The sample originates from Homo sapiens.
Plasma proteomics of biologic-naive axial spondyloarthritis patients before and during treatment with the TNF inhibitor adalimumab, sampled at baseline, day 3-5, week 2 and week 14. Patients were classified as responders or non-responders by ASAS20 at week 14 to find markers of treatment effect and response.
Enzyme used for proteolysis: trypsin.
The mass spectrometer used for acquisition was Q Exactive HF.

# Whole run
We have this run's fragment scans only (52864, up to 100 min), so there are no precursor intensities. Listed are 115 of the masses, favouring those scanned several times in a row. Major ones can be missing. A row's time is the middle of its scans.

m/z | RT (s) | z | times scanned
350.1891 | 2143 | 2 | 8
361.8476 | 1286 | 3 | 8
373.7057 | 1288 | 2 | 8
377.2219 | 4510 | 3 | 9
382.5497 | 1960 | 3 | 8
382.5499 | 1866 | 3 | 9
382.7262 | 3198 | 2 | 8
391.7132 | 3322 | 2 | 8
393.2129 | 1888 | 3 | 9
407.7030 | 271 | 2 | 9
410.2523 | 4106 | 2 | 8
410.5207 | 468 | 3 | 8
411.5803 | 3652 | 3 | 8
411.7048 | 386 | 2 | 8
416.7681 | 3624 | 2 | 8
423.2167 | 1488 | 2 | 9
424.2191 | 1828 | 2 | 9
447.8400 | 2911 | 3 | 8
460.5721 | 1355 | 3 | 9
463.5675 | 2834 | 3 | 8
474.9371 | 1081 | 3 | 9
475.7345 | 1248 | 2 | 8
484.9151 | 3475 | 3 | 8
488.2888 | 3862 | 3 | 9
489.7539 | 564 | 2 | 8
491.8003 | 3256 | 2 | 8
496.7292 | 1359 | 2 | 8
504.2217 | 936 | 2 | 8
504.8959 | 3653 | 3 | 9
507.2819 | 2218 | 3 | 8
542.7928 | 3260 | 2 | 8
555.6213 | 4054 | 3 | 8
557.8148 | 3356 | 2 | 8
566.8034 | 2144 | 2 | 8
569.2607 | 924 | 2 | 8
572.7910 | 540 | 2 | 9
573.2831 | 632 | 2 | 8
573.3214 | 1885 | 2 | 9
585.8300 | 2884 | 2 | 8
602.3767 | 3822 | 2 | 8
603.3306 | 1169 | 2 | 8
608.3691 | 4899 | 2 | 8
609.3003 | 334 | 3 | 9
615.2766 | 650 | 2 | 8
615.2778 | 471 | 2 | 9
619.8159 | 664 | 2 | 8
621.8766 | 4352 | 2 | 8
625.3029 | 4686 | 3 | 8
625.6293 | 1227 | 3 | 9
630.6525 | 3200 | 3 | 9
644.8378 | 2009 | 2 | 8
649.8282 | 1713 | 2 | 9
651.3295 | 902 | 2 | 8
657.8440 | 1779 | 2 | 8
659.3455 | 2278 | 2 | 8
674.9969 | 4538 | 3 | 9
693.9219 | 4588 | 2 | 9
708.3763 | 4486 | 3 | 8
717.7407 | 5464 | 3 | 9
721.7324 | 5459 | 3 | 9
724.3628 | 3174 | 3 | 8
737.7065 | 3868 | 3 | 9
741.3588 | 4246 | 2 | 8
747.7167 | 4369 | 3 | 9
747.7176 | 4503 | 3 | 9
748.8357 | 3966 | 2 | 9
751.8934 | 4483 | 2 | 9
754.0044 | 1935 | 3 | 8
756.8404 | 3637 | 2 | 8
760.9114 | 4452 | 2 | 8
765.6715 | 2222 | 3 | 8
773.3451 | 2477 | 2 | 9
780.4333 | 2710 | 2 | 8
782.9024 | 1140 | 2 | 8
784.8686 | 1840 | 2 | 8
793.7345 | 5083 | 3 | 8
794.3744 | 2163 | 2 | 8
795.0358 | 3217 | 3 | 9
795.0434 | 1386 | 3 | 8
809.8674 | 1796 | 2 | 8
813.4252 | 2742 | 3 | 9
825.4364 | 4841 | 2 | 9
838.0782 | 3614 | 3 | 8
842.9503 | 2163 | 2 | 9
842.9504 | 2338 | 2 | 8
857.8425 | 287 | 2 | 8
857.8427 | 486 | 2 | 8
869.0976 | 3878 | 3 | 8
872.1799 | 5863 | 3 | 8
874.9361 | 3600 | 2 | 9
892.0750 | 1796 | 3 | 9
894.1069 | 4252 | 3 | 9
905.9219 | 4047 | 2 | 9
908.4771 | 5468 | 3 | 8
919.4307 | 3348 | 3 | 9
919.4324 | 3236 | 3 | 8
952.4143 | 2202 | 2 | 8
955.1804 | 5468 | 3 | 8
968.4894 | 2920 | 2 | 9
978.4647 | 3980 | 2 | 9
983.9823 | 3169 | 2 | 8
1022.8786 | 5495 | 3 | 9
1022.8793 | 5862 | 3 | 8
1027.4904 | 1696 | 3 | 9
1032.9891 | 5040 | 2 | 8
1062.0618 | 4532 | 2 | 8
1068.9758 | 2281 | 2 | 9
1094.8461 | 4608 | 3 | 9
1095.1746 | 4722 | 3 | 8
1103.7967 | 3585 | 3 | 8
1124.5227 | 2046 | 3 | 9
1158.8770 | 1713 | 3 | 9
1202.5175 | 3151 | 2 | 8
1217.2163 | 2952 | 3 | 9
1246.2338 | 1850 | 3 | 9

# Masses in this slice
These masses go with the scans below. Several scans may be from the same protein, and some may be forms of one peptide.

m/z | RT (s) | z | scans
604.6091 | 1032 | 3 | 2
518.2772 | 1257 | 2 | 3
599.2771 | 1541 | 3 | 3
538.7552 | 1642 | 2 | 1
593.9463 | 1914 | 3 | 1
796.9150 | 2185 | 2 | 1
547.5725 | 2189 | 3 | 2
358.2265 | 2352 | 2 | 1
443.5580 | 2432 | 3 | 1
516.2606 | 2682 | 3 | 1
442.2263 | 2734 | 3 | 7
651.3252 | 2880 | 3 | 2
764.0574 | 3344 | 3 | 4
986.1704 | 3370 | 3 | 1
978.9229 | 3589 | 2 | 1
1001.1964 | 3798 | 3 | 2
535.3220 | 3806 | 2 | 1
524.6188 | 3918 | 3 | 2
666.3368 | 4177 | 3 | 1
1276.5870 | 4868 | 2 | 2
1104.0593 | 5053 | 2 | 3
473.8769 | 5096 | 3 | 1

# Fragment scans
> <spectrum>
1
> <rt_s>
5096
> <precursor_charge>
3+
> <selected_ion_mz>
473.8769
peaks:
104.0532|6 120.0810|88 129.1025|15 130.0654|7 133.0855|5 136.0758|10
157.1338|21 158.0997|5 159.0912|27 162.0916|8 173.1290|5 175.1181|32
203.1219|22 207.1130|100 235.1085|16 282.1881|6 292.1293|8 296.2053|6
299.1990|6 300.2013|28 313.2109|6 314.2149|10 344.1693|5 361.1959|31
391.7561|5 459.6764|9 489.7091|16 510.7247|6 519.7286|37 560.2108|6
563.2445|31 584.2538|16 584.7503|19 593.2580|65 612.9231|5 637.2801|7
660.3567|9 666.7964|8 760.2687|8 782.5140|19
Interpreted peaks: y1 at 175.1181, y2 at 361.1959, y4 at 660.3567, y7++ at 519.7286, y8++ at 593.2580, y9++ at 666.7964, b2 at 235.1085, b6 at 760.2687, y2-NH3 at 344.1693, y7-H2O++ at 510.7247, y8-H2O++ at 584.2538, y8-NH3++ at 584.7503, a2 at 207.1130, imm(F) at 120.0810, imm(W) at 159.0912
Potential peptides:
#1 SFFPENWLWR and a calcium ion in place of two protons (+37.947 Da), position not fixed by the fragments | fairly high, 90%
Protein: Complement C4-B (C4B, P0C0L5) (or a close relative)

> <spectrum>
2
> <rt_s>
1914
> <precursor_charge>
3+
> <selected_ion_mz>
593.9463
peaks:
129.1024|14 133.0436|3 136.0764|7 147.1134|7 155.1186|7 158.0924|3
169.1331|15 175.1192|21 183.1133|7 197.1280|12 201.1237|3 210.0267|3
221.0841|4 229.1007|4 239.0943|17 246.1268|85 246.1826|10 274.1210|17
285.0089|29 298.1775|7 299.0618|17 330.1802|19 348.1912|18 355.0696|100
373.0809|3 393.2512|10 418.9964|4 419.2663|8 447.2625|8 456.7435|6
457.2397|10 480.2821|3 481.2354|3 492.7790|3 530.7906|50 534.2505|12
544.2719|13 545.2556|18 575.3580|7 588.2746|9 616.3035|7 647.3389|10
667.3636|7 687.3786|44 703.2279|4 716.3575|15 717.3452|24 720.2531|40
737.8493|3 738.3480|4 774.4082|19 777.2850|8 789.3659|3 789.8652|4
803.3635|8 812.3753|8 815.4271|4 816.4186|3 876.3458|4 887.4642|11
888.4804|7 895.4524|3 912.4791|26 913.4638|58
Interpreted peaks: y1 at 175.1192, y4 at 534.2505, y5 at 647.3389, y9++ at 530.7906, y13++ at 812.3753, b5 at 720.2531, b6 at 777.2850, b7 at 876.3458, b12++ at 737.8493, b13++ at 803.3635, y1-NH3 at 158.0924, y7-NH3 at 887.4642, b5-NH3 at 703.2279, prec-NH3+++ at 588.2746, imm(C(cam)) at 133.0436, b12++ isotope at 738.3480
Potential peptides:
#1 RC[+57.0215]C[+57.0215]QDGVTRLPMMR | high, 99%
Protein: Complement C4-B (C4B, P0C0L5) (or a close relative)

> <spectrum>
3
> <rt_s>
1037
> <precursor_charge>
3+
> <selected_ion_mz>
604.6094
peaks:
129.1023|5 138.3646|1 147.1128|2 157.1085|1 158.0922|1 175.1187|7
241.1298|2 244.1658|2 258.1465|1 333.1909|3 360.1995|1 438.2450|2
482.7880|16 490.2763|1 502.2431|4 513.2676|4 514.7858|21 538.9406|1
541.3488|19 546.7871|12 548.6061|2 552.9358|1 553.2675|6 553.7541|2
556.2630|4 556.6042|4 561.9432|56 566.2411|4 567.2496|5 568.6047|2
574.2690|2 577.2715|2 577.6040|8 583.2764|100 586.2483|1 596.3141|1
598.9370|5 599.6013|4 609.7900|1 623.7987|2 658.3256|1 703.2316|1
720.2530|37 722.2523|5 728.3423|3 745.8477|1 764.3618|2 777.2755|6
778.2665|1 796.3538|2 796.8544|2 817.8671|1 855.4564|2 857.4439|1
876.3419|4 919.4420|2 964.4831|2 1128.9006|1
Against scan 2, this peptide measures about 31.99 Da heavier. The peaks in common include that scan's b5, b6, b7 and y1. Moved by the same mass, divided by the ion's charge: that scan's y4 to 566.2411, y9++ to 546.7871.
Interpreted peaks: y1 at 175.1187, y4 at 566.2411, y9++ at 546.7871, b5 at 720.2530, b6 at 777.2755, b7 at 876.3419, b9++ at 567.2496, y1-H2O at 157.1085, y1-NH3 at 158.0922, y4-CH4SO at 502.2431, y7-NH3 at 919.4420, y9-CH4SO++ at 514.7858, b5-NH3 at 703.2316, prec-CH4SO+++ at 583.2764, prec-NH3+++ at 598.9370, internal-GVT at 258.1465
Potential peptides:
#1 RC[+57.0215]C[+57.0215]QDGVTRLPM[+15.9949]M[+15.9949]R | high, 99%
Protein: Complement C4-B (C4B, P0C0L5) (or a close relative)

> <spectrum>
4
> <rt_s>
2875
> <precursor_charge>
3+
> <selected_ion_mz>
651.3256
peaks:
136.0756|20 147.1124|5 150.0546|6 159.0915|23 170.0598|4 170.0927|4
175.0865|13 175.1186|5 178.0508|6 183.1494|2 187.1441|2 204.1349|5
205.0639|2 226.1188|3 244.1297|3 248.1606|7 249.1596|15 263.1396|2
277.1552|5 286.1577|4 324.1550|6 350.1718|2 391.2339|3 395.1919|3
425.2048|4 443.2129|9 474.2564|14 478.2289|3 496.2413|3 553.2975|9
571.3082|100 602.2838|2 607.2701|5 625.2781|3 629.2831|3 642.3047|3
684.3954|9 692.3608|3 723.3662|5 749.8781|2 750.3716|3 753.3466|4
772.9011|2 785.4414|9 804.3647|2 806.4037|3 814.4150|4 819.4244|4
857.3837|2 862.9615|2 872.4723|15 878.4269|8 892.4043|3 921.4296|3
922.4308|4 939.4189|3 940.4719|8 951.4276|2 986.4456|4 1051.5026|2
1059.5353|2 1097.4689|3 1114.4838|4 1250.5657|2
Interpreted peaks: y1 at 147.1124, y2 at 248.1606, y4 at 474.2564, y5 at 571.3082, y5++ at 286.1577, y6 at 684.3954, y7 at 785.4414, y8 at 872.4723, b2 at 277.1552, b6 at 750.3716, b7 at 878.4269, y5-H2O at 553.2975, b10-H2O at 1250.5657, a2 at 249.1596, internal-DK at 244.1297, internal-PPE at 324.1550, internal-PPET at 425.2048, imm(Y) at 136.0756, imm(W) at 159.0915
Potential peptides:
#1 YLDKTEQW[+15.9949]STLPPETK | medium, 75%
Protein: Complement C4-B (C4B, P0C0L5) (or a close relative), if the peptide is right

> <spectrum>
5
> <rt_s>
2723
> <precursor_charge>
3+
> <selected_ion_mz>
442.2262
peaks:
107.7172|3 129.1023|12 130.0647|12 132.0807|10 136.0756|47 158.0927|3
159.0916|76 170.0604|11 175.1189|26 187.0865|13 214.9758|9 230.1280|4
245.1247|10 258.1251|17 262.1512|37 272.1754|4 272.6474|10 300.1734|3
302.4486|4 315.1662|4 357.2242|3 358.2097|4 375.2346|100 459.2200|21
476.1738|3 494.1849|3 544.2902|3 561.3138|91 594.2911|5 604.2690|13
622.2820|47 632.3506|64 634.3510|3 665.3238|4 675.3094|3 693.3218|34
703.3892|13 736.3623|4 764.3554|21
Interpreted peaks: y1 at 175.1189, y2 at 262.1512, y3 at 375.2346, y4 at 561.3138, y5 at 632.3506, y6 at 703.3892, b3 at 315.1662, b5 at 459.2200, b6 at 622.2820, b7 at 693.3218, b8 at 764.3554, y1-NH3 at 158.0927, y2-NH3 at 245.1247, y3-H2O at 357.2242, y3-NH3 at 358.2097, y4-NH3 at 544.2902, y4-NH3++ at 272.6474, b6-H2O at 604.2690, b7-H2O at 675.3094, a6 at 594.2911, a7 at 665.3238, a8 at 736.3623, internal-AW-CO at 230.1280, internal-AW at 258.1251, imm(Y) at 136.0756, imm(W) at 159.0916
Potential peptides:
#1 KADGSYAAWLSR | high, 99%
Protein: Complement C4-B (C4B, P0C0L5) (or a close relative)

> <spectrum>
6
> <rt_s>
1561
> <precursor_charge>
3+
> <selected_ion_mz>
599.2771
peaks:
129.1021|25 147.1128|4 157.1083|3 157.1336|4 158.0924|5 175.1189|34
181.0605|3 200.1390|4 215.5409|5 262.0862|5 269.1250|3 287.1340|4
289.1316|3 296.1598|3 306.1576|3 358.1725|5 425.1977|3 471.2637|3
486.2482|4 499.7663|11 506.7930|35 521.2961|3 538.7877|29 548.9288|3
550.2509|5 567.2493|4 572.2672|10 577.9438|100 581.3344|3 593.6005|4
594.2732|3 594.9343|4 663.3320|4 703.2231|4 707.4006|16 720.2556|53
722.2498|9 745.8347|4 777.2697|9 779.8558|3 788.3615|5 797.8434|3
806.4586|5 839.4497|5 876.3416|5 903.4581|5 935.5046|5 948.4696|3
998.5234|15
Against scan 3, this peptide measures about 16.00 Da lighter. The peaks in common include scan 3's b5, b6, b7, b9++ and y1. Shifted by that mass, divided by the ion's charge: that scan's y4 to 550.2509, y9++ to 538.7877.
Interpreted peaks: y1 at 175.1189, y2 at 306.1576, y4 at 550.2509, y5 at 663.3320, y9++ at 538.7877, b5 at 720.2556, b6 at 777.2697, b7 at 876.3416, b9++ at 567.2493, b12++ at 745.8347, y1-H2O at 157.1083, y1-NH3 at 158.0924, y2-NH3 at 289.1316, y4-CH4SO at 486.2482, y7-NH3 at 903.4581, b5-NH3 at 703.2231, prec-CH4SO+++ at 577.9438, prec-NH3+++ at 593.6005
Potential peptides:
#1 RC[+57.0215]C[+57.0215]QDGVTRLPM[+15.9949]MR | high, 99%
Protein: Complement C4-B (C4B, P0C0L5) (or a close relative)

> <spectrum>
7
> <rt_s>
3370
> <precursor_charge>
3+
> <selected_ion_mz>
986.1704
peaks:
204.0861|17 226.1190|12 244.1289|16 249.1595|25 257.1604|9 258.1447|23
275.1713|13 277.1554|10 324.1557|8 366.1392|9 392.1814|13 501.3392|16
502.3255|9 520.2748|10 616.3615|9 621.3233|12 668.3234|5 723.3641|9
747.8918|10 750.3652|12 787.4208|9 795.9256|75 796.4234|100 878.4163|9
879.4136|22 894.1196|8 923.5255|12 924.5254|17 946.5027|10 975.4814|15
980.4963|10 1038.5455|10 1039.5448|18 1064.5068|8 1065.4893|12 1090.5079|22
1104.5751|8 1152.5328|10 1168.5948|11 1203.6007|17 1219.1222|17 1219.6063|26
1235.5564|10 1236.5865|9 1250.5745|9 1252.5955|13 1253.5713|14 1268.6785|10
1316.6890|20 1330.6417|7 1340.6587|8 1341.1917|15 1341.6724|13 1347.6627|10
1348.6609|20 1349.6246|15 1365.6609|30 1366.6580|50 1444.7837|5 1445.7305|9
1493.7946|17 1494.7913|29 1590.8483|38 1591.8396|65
Interpreted peaks: y2 at 275.1713, y4 at 501.3392, y5 at 616.3615, y8 at 923.5255, y9 at 1038.5455, y13 at 1493.7946, y14 at 1590.8483, y14++ at 795.9256, y17++ at 946.5027, y18++ at 1039.5448, y20++ at 1168.5948, y21++ at 1219.1222, y23++ at 1340.6587, y23+++ at 894.1196, b2 at 277.1554, b3 at 392.1814, b4 at 520.2748, b5 at 621.3233, b6 at 750.3652, b7 at 879.4136, b8 at 1065.4893, b9 at 1152.5328, b10 at 1253.5713, b11 at 1366.6580, b23++ at 1341.6724, y2-H2O at 257.1604, y2-NH3 at 258.1447, y14-NH3++ at 787.4208, b10-H2O at 1235.5564, b11-H2O at 1348.6609, b11-NH3 at 1349.6246, b12-H2O++ at 723.3641, a2 at 249.1595, prec-NH3+++ at 980.4963, internal-DK at 244.1289, internal-PPE at 324.1557, internal-PPETKD at 668.3234, y14++ isotope at 796.4234, y13 isotope at 1494.7913, y14 isotope at 1591.8396
Potential peptides:
#1 YLDKTEQ[+0.9840]WSTLPPETKDHAVDLIQK | high, 98%
Protein: Complement C4-B (C4B, P0C0L5) (or a close relative)

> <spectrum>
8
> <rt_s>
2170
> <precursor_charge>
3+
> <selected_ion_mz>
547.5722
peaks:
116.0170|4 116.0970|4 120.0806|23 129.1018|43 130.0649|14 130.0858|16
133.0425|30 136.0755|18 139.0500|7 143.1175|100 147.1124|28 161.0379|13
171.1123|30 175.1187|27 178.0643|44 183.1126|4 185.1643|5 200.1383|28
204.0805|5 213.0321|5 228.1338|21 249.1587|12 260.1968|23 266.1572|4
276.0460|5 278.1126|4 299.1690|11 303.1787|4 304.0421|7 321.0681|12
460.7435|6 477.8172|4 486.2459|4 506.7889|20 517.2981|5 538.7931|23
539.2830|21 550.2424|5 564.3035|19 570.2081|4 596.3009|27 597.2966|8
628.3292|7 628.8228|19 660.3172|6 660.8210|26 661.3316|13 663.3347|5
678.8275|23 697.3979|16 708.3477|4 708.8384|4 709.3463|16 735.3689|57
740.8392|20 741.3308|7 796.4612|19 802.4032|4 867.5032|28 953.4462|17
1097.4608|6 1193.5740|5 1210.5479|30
Interpreted peaks: y1 at 175.1187, y4 at 550.2424, y5 at 663.3347, y7++ at 460.7435, y9++ at 538.7931, y10++ at 596.3009, y11++ at 660.8210, y12++ at 740.8392, b2 at 321.0681, y4-CH4SO at 486.2459, y6-NH3 at 802.4032, y9-CH4SO++ at 506.7889, y10-CH4SO++ at 564.3035, y11-CH4SO++ at 628.8228, y12-CH4SO++ at 708.8384, a1 at 133.0425
Potential peptides:
#1 C[+57.0215]C[+57.0215]Q[+0.9840]DGVTRLPM[+15.9949]MR | low, 40%
Protein: Complement C4-B (C4B, P0C0L5) (or a close relative), if the peptide is right

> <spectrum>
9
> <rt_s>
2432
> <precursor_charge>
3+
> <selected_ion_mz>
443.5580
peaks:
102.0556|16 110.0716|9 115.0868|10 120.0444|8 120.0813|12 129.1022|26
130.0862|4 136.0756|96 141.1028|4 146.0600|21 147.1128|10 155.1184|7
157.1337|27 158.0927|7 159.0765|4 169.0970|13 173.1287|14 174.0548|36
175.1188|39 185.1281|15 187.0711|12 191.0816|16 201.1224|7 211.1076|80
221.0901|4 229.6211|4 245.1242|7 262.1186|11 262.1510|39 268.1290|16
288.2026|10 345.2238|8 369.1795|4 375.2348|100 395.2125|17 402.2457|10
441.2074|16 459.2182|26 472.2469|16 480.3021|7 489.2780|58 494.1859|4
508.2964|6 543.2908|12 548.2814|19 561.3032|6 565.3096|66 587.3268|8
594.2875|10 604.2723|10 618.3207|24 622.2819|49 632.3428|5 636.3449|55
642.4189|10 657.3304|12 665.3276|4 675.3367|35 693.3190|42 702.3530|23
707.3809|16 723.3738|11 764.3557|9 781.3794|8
Against scan 5, this peptide measures about 4.00 Da heavier. The peaks in common include that scan's b5, b6, b7, b8, y1, y2 and y3. Shifted by that mass: scan 5's y4 to 565.3096, y5 to 636.3449, y6 to 707.3809.
Interpreted peaks: y1 at 175.1188, y2 at 262.1510, y3 at 375.2348, y4 at 565.3096, y5 at 636.3449, y6 at 707.3809, b5 at 459.2182, b6 at 622.2819, b7 at 693.3190, b8 at 764.3557, y1-NH3 at 158.0927, y2-NH3 at 245.1242, y4-NH3 at 548.2814, b5-H2O at 441.2074, b6-H2O at 604.2723, a6 at 594.2875, a7 at 665.3276, internal-AD-CO at 159.0765, internal-LS-CO at 173.1287, internal-AD at 187.0711, internal-LS at 201.1224, internal-AW[+3.9949] at 262.1186, imm(Y) at 136.0756
Potential peptides:
#1 KADGSYAAW[+3.9949]LSR | fairly high, 90%
Protein: Complement C4-B (C4B, P0C0L5) (or a close relative)

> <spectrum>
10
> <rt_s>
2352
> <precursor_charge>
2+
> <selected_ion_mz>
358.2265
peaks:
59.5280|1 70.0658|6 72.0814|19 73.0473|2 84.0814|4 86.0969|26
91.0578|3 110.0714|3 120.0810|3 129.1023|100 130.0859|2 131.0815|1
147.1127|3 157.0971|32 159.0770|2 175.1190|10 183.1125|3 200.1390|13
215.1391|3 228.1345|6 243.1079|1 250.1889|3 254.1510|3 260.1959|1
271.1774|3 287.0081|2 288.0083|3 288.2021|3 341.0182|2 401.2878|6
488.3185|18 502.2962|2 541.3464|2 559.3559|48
Interpreted peaks: y1 at 175.1190, y2 at 288.2021, y3 at 401.2878, y4 at 488.3185, y5 at 559.3559, b2 at 157.0971, b3 at 228.1345, y2-NH3 at 271.1774, y5-H2O at 541.3464, a2 at 129.1023, a3 at 200.1390, internal-AS-CO at 131.0815, internal-AS at 159.0770, imm(V) at 72.0814, imm(L/I) at 86.0969
Potential peptides:
#1 GVASLLR | high, 99%
Protein: Complement C4-B (C4B, P0C0L5) (or a close relative)

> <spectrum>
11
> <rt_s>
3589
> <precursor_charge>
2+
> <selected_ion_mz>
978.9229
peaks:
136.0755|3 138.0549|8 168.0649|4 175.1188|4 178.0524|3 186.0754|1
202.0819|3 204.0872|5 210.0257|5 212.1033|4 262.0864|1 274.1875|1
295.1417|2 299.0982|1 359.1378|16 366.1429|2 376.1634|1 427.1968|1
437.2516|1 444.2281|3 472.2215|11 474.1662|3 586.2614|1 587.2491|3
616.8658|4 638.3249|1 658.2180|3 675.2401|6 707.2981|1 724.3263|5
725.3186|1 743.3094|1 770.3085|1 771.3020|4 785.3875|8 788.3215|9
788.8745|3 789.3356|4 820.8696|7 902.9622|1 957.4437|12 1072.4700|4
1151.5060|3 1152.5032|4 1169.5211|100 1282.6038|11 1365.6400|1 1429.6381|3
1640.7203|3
Interpreted peaks: y1 at 175.1188, y2 at 274.1875, y3 at 437.2516, y5 at 638.3249, y6 at 785.3875, y8 at 957.4437, y9 at 1072.4700, y10 at 1169.5211, y11 at 1282.6038, y12 at 1429.6381, y14 at 1640.7203, y14++ at 820.8696, b2 at 202.0819, b6 at 675.2401, b7 at 788.3215, y10-H2O at 1151.5060, y10-NH3 at 1152.5032, y12-CH4SO at 1365.6400, y14-CH4SO++ at 788.8745, b3-H2O at 299.0982, b6-NH3 at 658.2180, b7-CH4SO at 724.3263, b7-H2O at 770.3085, b7-NH3 at 771.3020, internal-PN at 212.1033, internal-NM[+15.9949] at 262.0864, internal-PNM[+15.9949] at 359.1378, internal-PNM[+15.9949]I at 472.2215, internal-DPNM[+15.9949] at 474.1662, imm(Y) at 136.0755
Potential peptides:
#1 NSDPNM[+15.9949]IPDGDFNSYVR | high, 99%
Protein: Complement C4-B (C4B, P0C0L5) (or a close relative)

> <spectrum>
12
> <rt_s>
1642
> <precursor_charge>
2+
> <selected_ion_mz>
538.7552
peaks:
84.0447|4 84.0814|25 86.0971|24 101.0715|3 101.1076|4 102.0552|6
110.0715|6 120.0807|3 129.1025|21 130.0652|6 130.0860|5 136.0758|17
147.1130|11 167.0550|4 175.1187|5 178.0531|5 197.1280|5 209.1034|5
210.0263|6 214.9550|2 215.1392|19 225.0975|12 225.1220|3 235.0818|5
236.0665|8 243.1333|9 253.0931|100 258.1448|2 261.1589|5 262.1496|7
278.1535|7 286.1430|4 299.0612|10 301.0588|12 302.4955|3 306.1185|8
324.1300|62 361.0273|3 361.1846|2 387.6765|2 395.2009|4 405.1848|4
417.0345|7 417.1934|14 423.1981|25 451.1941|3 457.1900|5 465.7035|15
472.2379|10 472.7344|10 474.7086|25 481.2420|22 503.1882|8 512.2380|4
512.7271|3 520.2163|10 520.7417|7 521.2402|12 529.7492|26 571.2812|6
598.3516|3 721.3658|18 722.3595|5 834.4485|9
Interpreted peaks: y1 at 147.1130, y8++ at 481.2420, b2 at 253.0931, b3 at 324.1300, b4 at 423.1981, b8++ at 465.7035, y1-H2O at 129.1025, y1-NH3 at 130.0860, y2-NH3 at 258.1448, y8-H2O++ at 472.2379, b2-H2O at 235.0818, b3-H2O at 306.1185, b4-H2O at 405.1848, b8-NH3++ at 457.1900, a2 at 225.0975, a4 at 395.2009, prec-H2O++ at 529.7492, internal-HA at 209.1034, imm(Q-NH3) at 84.0447, imm(K-NH3) at 84.0814, imm(L/I) at 86.0971, imm(Q) at 101.0715, imm(K) at 101.1076, imm(H) at 110.0715
Potential peptides:
#1 DHAVDLIQK with a calcium ion in place of two protons (+37.947 Da) (unlocalised) | fairly high, 90%
Protein: Complement C4-B (C4B, P0C0L5) (or a close relative)

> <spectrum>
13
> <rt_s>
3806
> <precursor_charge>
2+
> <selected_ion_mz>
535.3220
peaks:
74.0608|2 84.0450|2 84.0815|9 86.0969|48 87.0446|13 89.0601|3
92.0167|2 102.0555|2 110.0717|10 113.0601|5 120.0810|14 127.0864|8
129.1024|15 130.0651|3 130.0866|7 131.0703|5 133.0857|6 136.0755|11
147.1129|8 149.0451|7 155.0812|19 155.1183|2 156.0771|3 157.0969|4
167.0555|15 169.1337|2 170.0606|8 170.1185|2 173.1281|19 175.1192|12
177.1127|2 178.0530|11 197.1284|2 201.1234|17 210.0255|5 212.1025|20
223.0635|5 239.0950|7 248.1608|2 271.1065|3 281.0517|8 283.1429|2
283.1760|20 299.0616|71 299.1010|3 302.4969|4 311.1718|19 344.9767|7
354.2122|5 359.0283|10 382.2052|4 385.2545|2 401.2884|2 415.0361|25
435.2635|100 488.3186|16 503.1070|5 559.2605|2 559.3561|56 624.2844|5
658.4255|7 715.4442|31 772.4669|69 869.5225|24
Against scan 10, the neutral mass is about 354.19 Da heavier. Shared peaks include scan 10's y1, y3, y4 and y5.
Interpreted peaks: y1 at 175.1192, y3 at 401.2884, y4 at 488.3186, y5 at 559.3561, y6 at 658.4255, y7 at 715.4442, y8 at 772.4669, y9 at 869.5225, y9++ at 435.2635, b2 at 201.1234, a2 at 173.1281, internal-PG-CO at 127.0864, internal-GV-CO at 129.1024, internal-PG at 155.0812, internal-GV at 157.0969, internal-PGG at 212.1025, internal-PGGV at 311.1718, imm(L/I) at 86.0969
Potential peptides:
#1 LSPGGVASLLR | high, 99%
Protein: Complement C4-B (C4B, P0C0L5) (or a close relative)

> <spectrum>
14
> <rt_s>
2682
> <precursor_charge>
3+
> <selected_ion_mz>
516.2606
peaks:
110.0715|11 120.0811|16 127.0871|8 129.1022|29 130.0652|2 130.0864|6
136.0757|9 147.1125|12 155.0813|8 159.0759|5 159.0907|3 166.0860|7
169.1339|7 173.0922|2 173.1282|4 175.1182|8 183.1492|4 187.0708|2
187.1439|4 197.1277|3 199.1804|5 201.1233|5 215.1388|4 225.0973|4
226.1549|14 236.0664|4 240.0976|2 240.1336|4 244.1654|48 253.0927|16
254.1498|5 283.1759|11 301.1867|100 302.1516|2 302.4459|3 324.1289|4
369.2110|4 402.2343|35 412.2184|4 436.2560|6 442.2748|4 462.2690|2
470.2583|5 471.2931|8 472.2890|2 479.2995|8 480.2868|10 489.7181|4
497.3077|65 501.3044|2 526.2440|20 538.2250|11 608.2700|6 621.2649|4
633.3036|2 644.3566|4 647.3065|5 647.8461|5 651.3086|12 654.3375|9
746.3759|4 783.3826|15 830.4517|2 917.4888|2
Interpreted peaks: y1 at 175.1182, y4 at 526.2440, y5 at 654.3375, y6 at 783.3826, y11++ at 647.8461, b2 at 253.0927, b3 at 324.1289, b5 at 538.2250, b6 at 651.3086, b6-H2O at 633.3036, b7-H2O at 746.3759, a2 at 225.0973, imm(H) at 110.0715, imm(Y) at 136.0757
Potential peptides:
#1 DHAVDLIQ[+0.9840]KGYMR | high, 99%
Protein: Complement C4-B (C4B, P0C0L5) (or a close relative)

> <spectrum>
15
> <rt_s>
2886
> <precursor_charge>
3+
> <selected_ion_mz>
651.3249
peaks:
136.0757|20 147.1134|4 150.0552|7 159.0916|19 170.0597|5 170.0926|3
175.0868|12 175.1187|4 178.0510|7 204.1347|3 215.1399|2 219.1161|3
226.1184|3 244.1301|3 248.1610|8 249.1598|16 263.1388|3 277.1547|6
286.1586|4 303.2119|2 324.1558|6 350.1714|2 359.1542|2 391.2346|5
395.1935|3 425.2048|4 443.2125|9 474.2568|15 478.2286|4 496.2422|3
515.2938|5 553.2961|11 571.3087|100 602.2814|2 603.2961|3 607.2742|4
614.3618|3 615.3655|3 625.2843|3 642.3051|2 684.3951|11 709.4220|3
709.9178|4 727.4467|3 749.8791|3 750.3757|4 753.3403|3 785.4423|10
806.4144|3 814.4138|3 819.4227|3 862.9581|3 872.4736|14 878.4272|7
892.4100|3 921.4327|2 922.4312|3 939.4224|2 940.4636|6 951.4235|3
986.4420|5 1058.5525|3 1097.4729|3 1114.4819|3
Interpreted peaks: y1 at 147.1134, y2 at 248.1610, y4 at 474.2568, y5 at 571.3087, y5++ at 286.1586, y6 at 684.3951, y7 at 785.4423, y8 at 872.4736, b2 at 277.1547, b6 at 750.3757, b7 at 878.4272, y5-H2O at 553.2961, a2 at 249.1598, internal-TL at 215.1399, internal-DK at 244.1301, internal-PPE at 324.1558, internal-TEQ at 359.1542, internal-PPET at 425.2048, imm(Y) at 136.0757, imm(W) at 159.0916
Potential peptides:
#1 YLDKTEQW[+15.9949]STLPPETK | medium, 75%
Protein: Complement C4-B (C4B, P0C0L5) (or a close relative), if the peptide is right

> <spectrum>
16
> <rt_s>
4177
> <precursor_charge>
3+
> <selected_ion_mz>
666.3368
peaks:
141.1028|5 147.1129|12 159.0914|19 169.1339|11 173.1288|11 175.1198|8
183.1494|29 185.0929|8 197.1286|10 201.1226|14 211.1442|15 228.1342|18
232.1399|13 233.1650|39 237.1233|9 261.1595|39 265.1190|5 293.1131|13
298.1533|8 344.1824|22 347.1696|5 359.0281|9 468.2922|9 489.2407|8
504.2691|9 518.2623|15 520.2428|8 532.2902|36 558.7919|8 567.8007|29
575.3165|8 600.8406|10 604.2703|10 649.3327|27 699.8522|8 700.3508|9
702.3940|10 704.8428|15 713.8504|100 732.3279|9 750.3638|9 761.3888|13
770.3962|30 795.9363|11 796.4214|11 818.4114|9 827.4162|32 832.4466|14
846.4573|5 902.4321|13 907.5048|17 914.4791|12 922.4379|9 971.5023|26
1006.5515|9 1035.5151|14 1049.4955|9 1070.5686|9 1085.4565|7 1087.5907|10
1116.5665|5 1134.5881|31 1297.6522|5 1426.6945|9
Interpreted peaks: y3 at 344.1824, y6 at 700.3508, b8 at 922.4379, b9 at 1035.5151, b9++ at 518.2623, b10 at 1134.5881, b10++ at 567.8007, b11 at 1297.6522, b11++ at 649.3327, b12 at 1426.6945, b12++ at 713.8504, b13++ at 770.3962, b14++ at 827.4162, b10-H2O at 1116.5665, b10-H2O++ at 558.7919, b12-H2O++ at 704.8428, b13-H2O++ at 761.3888, b14-H2O++ at 818.4114, internal-YELN at 520.2428
Potential peptides:
#1 EGAIHREELVYELNPLD | fairly high, 90%
Protein: Complement C4-B (C4B, P0C0L5) (or a close relative)

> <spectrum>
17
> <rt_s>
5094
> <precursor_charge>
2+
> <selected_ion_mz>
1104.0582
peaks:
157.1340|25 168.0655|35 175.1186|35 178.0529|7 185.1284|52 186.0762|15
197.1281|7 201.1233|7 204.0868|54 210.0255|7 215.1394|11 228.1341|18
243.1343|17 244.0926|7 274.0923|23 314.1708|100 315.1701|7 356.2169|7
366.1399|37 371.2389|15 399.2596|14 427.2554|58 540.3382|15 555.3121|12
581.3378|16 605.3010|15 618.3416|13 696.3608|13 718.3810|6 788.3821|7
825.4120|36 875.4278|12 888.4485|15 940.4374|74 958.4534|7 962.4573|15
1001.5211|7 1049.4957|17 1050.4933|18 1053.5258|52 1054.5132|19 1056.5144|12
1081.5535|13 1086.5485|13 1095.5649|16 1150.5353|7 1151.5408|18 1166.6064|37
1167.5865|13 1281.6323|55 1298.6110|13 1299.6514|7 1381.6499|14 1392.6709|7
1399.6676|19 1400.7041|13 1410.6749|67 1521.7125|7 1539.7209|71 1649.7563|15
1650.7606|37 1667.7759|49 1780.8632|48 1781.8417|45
Interpreted peaks: nothing assigned
Potential peptides: not identified

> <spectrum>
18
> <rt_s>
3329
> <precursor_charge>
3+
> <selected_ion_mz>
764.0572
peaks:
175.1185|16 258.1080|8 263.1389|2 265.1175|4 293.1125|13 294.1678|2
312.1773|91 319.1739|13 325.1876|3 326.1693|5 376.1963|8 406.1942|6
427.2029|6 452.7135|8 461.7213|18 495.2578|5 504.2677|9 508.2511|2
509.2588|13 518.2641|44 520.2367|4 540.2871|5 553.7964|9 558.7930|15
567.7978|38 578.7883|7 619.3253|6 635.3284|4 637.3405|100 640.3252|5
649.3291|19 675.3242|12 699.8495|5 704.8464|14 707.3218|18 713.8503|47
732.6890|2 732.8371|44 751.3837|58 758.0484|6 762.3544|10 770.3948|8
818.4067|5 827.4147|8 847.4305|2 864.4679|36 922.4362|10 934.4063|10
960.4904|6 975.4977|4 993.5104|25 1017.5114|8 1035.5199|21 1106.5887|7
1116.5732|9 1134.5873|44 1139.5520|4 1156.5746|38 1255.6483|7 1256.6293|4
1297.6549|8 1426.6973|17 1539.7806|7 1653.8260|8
Compared with scan 16, the neutral mass is about 293.16 Da heavier. Shared peaks include that scan's b10, b10++, b11, b11++, b12, b12++, b13++ and b14++. Moved by the same mass: scan 16's y3 to 637.3405 (y5 here), y6 to 993.5104 (y8 here).
Interpreted peaks: y1 at 175.1185, y2 at 312.1773, y3 at 427.2029, y4 at 540.2871, y5 at 637.3405, y5++ at 319.1739, y6 at 751.3837, y6++ at 376.1963, y7 at 864.4679, y8 at 993.5104, y9 at 1156.5746, y9++ at 578.7883, y10 at 1255.6483, y15++ at 960.4904, b3 at 258.1080, b5 at 508.2511, b8 at 922.4362, b8++ at 461.7213, b9 at 1035.5199, b9++ at 518.2641, b10 at 1134.5873, b10++ at 567.7978, b11 at 1297.6549, b11++ at 649.3291, b12 at 1426.6973, b12++ at 713.8503, b13 at 1539.7806, b13++ at 770.3948, b14 at 1653.8260, b14++ at 827.4147, y2-H2O at 294.1678, y5-H2O at 619.3253, y8-H2O at 975.4977, y9-NH3 at 1139.5520, b8-H2O++ at 452.7135, b9-H2O at 1017.5114, b9-H2O++ at 509.2588, b10-H2O at 1116.5732, b10-H2O++ at 558.7930, b11-H2O++ at 640.3252, b12-H2O++ at 704.8464, b14-H2O++ at 818.4067, a10 at 1106.5887, prec-H2O+++ at 758.0484, internal-VY at 263.1389, internal-YE-CO at 265.1175, internal-YE at 293.1125, internal-LNP at 325.1876, internal-PLD at 326.1693, internal-YEL at 406.1942, internal-YELN at 520.2367
Potential peptides:
#1 EGAIHREELVYELNPLDHR | high, 99%
Protein: Complement C4-B (C4B, P0C0L5) (or a close relative)

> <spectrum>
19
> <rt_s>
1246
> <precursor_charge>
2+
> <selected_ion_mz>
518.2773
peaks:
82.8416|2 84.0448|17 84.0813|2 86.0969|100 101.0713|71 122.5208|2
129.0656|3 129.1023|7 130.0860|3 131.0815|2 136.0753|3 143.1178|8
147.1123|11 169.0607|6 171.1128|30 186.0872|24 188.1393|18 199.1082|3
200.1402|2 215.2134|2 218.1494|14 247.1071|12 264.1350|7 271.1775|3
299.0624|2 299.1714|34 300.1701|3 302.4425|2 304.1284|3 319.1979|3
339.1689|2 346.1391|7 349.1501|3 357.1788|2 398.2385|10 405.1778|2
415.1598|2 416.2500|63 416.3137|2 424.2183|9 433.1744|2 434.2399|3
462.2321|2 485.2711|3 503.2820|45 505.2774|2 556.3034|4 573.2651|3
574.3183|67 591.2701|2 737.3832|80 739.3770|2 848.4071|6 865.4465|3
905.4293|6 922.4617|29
Interpreted peaks: y1 at 147.1123, y2 at 218.1494, y3 at 319.1979, y4 at 416.2500, y5 at 503.2820, y6 at 574.3183, y7 at 737.3832, y8 at 865.4465, y9 at 922.4617, b2 at 171.1128, b3 at 299.1714, b4 at 462.2321, y1-H2O at 129.1023, y1-NH3 at 130.0860, y2-H2O at 200.1402, y4-H2O at 398.2385, y5-H2O at 485.2711, y6-H2O at 556.3034, y8-NH3 at 848.4071, y8-H2O++ at 424.2183, y9-NH3 at 905.4293, a2 at 143.1178, a3 at 271.1775, a4 at 434.2399, internal-GQ at 186.0872, internal-PT at 199.1082, internal-GQY at 349.1501, internal-ASPT at 357.1788, imm(Q-NH3) at 84.0448, imm(K-NH3) at 84.0813, imm(L/I) at 86.0969, imm(Q) at 101.0713, imm(Y) at 136.0753
Potential peptides:
#1 LGQYASPTAK | high, 99%
Protein: Complement C4-B (C4B, P0C0L5) (or a close relative)

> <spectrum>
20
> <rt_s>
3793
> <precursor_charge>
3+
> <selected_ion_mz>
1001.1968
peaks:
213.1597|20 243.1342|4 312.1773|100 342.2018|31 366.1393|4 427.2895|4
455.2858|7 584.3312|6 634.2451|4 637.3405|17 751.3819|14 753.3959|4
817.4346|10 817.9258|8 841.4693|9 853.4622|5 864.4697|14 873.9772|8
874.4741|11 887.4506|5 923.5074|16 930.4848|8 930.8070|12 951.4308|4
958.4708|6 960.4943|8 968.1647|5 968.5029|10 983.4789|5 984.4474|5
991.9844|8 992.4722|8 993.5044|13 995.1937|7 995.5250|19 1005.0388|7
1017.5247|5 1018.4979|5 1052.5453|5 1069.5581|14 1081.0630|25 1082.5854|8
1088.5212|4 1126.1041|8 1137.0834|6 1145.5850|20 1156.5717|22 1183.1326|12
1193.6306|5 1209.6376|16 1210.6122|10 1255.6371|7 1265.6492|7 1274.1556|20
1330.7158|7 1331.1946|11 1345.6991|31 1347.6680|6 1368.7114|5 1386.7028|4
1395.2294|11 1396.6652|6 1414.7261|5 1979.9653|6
Against scan 18, the neutral mass is about 711.42 Da heavier. Recurring here: scan 18's y2, y5, y6, y7, y8, y9, y10 and y15++. Shifted by that mass, divided by the ion's charge: scan 18's b8++ to 817.4346 (b14++ here), b9++ to 873.9772 (b15++ here), b10++ to 923.5074 (b16++ here), b11++ to 1005.0388 (b17++ here), b12++ to 1069.5581 (b18++ here).
Interpreted peaks: y2 at 312.1773, y5 at 637.3405, y6 at 751.3819, y7 at 864.4697, y8 at 993.5044, y9 at 1156.5717, y10 at 1255.6371, y11 at 1368.7114, y15++ at 960.4943, y17++ at 1052.5453, y18++ at 1081.0630, y19++ at 1145.5850, y20++ at 1209.6376, y21++ at 1274.1556, y22++ at 1330.7158, y23++ at 1395.2294, y23+++ at 930.4848, b2 at 213.1597, b3 at 342.2018, b4 at 455.2858, b5 at 584.3312, b7 at 841.4693, b14++ at 817.4346, b15++ at 873.9772, b16++ at 923.5074, b17++ at 1005.0388, b18++ at 1069.5581, b19++ at 1126.1041, b20++ at 1183.1326, b23++ at 1345.6991, y19-NH3++ at 1137.0834, y21-NH3++ at 1265.6492, y23-NH3++ at 1386.7028, a4 at 427.2895, prec-H2O+++ at 995.1937, prec-NH3+++ at 995.5250, internal-LQ[+0.9840] at 243.1342, b15++ isotope at 874.4741
Potential peptides:
#1 VLQ[+0.9840]IEKEGAIHREELVYELNPLDHR | high, 99%
Protein: Complement C4-B (C4B, P0C0L5) (or a close relative)

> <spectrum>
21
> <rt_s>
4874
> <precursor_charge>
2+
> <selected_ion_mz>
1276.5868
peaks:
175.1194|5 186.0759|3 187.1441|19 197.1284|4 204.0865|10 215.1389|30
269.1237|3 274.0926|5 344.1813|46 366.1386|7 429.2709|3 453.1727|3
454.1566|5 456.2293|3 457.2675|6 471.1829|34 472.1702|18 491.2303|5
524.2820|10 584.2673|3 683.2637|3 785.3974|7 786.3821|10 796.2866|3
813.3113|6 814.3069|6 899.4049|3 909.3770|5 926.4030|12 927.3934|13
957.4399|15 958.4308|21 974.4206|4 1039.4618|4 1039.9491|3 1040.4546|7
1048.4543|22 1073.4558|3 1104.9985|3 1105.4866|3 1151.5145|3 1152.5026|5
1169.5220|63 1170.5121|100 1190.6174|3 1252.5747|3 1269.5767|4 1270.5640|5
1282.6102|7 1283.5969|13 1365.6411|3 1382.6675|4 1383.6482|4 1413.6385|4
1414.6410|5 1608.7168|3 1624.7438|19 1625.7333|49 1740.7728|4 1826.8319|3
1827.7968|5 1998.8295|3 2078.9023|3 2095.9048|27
Compared with scan 11, this peptide measures about 595.33 Da heavier. Recurring here: scan 11's y1, y6, y8, y10 and y11. Moved by the same mass: that scan's b6 to 1270.5640 (b12 here), b7 to 1383.6482 (b13 here).
Interpreted peaks: y1 at 175.1194, y4 at 524.2820, y6 at 785.3974, y8 at 957.4399, y10 at 1169.5220, y11 at 1282.6102, y12 at 1413.6385, y14 at 1625.7333, y15 at 1740.7728, y16 at 1827.7968, y18 at 1998.8295, y19 at 2095.9048, y19++ at 1048.4543, y20++ at 1104.9985, b2 at 215.1389, b3 at 344.1813, b4 at 457.2675, b12 at 1270.5640, b13 at 1383.6482, y10-H2O at 1151.5145, y10-NH3 at 1152.5026, y14-NH3 at 1608.7168, y19-NH3 at 2078.9023, y19-H2O++ at 1039.4618, y19-NH3++ at 1039.9491, b2-H2O at 197.1284, b13-H2O at 1365.6411, a2 at 187.1441, a4 at 429.2709, internal-PGN at 269.1237, internal-PGNSD at 471.1829, y12 isotope at 1414.6410
Potential peptides:
#1 TLEIPGNSDPN[+0.9840]MIPDGDFNSYVR | low, 50%
#2 TLEIPGNSDPNMIPDGDFN[+0.9840]SYVR | very low, 35%
These differ only in where the modification sits.
Protein: Complement C4-B (C4B, P0C0L5) (or a close relative)

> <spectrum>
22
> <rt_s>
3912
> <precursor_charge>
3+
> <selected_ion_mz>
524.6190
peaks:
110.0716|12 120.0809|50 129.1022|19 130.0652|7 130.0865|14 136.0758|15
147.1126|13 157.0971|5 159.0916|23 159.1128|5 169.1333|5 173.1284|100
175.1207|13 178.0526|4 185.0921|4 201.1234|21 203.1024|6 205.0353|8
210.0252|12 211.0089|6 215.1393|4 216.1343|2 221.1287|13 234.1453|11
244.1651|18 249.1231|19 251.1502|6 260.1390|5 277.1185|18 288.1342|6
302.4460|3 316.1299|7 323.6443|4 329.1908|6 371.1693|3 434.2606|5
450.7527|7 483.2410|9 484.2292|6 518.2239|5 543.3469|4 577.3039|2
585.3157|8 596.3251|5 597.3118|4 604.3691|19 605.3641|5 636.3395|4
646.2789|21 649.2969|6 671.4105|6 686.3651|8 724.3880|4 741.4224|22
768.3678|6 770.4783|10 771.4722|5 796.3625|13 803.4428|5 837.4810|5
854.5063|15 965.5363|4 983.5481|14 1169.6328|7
Interpreted peaks: y1 at 147.1126, y2 at 234.1453, y4 at 434.2606, y6 at 604.3691, y7 at 741.4224, y8 at 854.5063, y9 at 983.5481, y10 at 1169.6328, y10++ at 585.3157, y12++ at 686.3651, b2 at 201.1234, y1-H2O at 129.1022, y1-NH3 at 130.0865, y2-H2O at 216.1343, y7-NH3 at 724.3880, y8-NH3 at 837.4810, y9-H2O at 965.5363, a2 at 173.1284, internal-TT-H2O at 185.0921, internal-TT at 203.1024, internal-LT at 215.1393, internal-IH at 251.1502, internal-TW-CO at 260.1390, internal-TW at 288.1342, internal-WE at 316.1299, internal-TTWE at 518.2239, imm(H) at 110.0716, imm(W) at 159.0916
Potential peptides:
#1 SLTTWEIHGLSLSK | high, 99%
Protein: Complement C4-B (C4B, P0C0L5) (or a close relative)

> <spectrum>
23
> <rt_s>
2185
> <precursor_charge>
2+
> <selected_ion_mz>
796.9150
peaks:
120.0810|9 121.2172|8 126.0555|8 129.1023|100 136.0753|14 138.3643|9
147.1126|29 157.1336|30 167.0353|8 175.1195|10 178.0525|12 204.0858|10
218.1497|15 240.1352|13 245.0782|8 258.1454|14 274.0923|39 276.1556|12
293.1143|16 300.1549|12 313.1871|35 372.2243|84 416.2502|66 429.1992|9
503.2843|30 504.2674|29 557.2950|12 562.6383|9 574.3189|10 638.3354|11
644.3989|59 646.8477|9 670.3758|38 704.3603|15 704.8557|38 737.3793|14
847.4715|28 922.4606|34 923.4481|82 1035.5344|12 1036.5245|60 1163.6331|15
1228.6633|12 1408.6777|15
Interpreted peaks: y1 at 147.1126, y2 at 218.1497, y4 at 416.2502, y5 at 503.2843, y6 at 574.3189, y7 at 737.3793, y9 at 922.4606, y10 at 1035.5344, y11 at 1163.6331, y12++ at 646.8477, y13++ at 704.3603, b3 at 300.1549, b4 at 429.1992, b5 at 557.2950, b6 at 670.3758, y1-H2O at 129.1023, y12-NH3++ at 638.3354, a2 at 157.1336, imm(Y) at 136.0753, y13++ isotope at 704.8557
Potential peptides:
#1 AIN[+0.9840]EKLGQYASPTAK isolated at M+1 | low, 60%
#2 AIN[+0.9840]EKLGQ[+0.9840]YASPTAK | very low, 30%
Either deamidation, or the instrument picked a heavier isotope.
Protein: Complement C4-B (C4B, P0C0L5) (or a close relative)

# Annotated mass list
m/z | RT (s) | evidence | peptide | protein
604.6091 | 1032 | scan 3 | RC[+57.0215]C[+57.0215]QDGVTRLPM[+15.9949]M[+15.9949]R | C4B (or a close relative)
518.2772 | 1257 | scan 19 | LGQYASPTAK | C4B (or a close relative)
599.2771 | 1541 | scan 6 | RC[+57.0215]C[+57.0215]QDGVTRLPM[+15.9949]MR | C4B (or a close relative)
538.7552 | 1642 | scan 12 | DHAVDLIQK and a calcium ion in place of two protons (+37.947 Da), position not fixed by the fragments | C4B (or a close relative)
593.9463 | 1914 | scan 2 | RC[+57.0215]C[+57.0215]QDGVTRLPMMR | C4B (or a close relative)
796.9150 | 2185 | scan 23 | AIN[+0.9840]EKLGQYASPTAK isolated at M+1 (uncertain) | C4B (or a close relative)
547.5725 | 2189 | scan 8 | C[+57.0215]C[+57.0215]Q[+0.9840]DGVTRLPM[+15.9949]MR (only a guess) | C4B (or a close relative), if the peptide is right
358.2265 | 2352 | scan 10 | GVASLLR | C4B (or a close relative)
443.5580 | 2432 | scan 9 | KADGSYAAW[+3.9949]LSR | C4B (or a close relative)
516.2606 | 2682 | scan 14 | DHAVDLIQ[+0.9840]KGYMR | C4B (or a close relative)
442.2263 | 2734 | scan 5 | KADGSYAAWLSR | C4B (or a close relative)
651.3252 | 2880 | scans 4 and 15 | YLDKTEQW[+15.9949]STLPPETK (uncertain) | C4B (or a close relative), if the peptide is right
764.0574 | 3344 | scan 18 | EGAIHREELVYELNPLDHR | C4B (or a close relative)
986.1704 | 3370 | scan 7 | YLDKTEQ[+0.9840]WSTLPPETKDHAVDLIQK | C4B (or a close relative)
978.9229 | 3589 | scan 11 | NSDPNM[+15.9949]IPDGDFNSYVR | C4B (or a close relative)
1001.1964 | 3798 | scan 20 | VLQ[+0.9840]IEKEGAIHREELVYELNPLDHR | C4B (or a close relative)
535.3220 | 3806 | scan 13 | LSPGGVASLLR | C4B (or a close relative)
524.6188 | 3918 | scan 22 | SLTTWEIHGLSLSK | C4B (or a close relative)
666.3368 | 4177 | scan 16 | EGAIHREELVYELNPLD | C4B (or a close relative)
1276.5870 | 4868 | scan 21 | TLEIPGNSDPN[+0.9840]MIPDGDFNSYVR (site uncertain) | C4B (or a close relative)
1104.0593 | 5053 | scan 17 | unknown | -
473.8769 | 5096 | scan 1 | SFFPENWLWR + a calcium ion in place of two protons (+37.947 Da) (site open) | C4B (or a close relative)

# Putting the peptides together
- Scans 1, 2, 3, 5, 6, 7, 9, 10, 11, 12, 13, 14, 16, 18, 19, 20, 21, 22 and 23: 16 peptides of Complement C4-B (C4B, P0C0L5). These scans cover residues 686-714, 776-785, 802-815, 930-954, 957-979, 995-1005, 1027-1055 and 1061-1072 of its 1744 residues. Each could also come from a close relative. Scans 4, 8 and 15 may belong here too.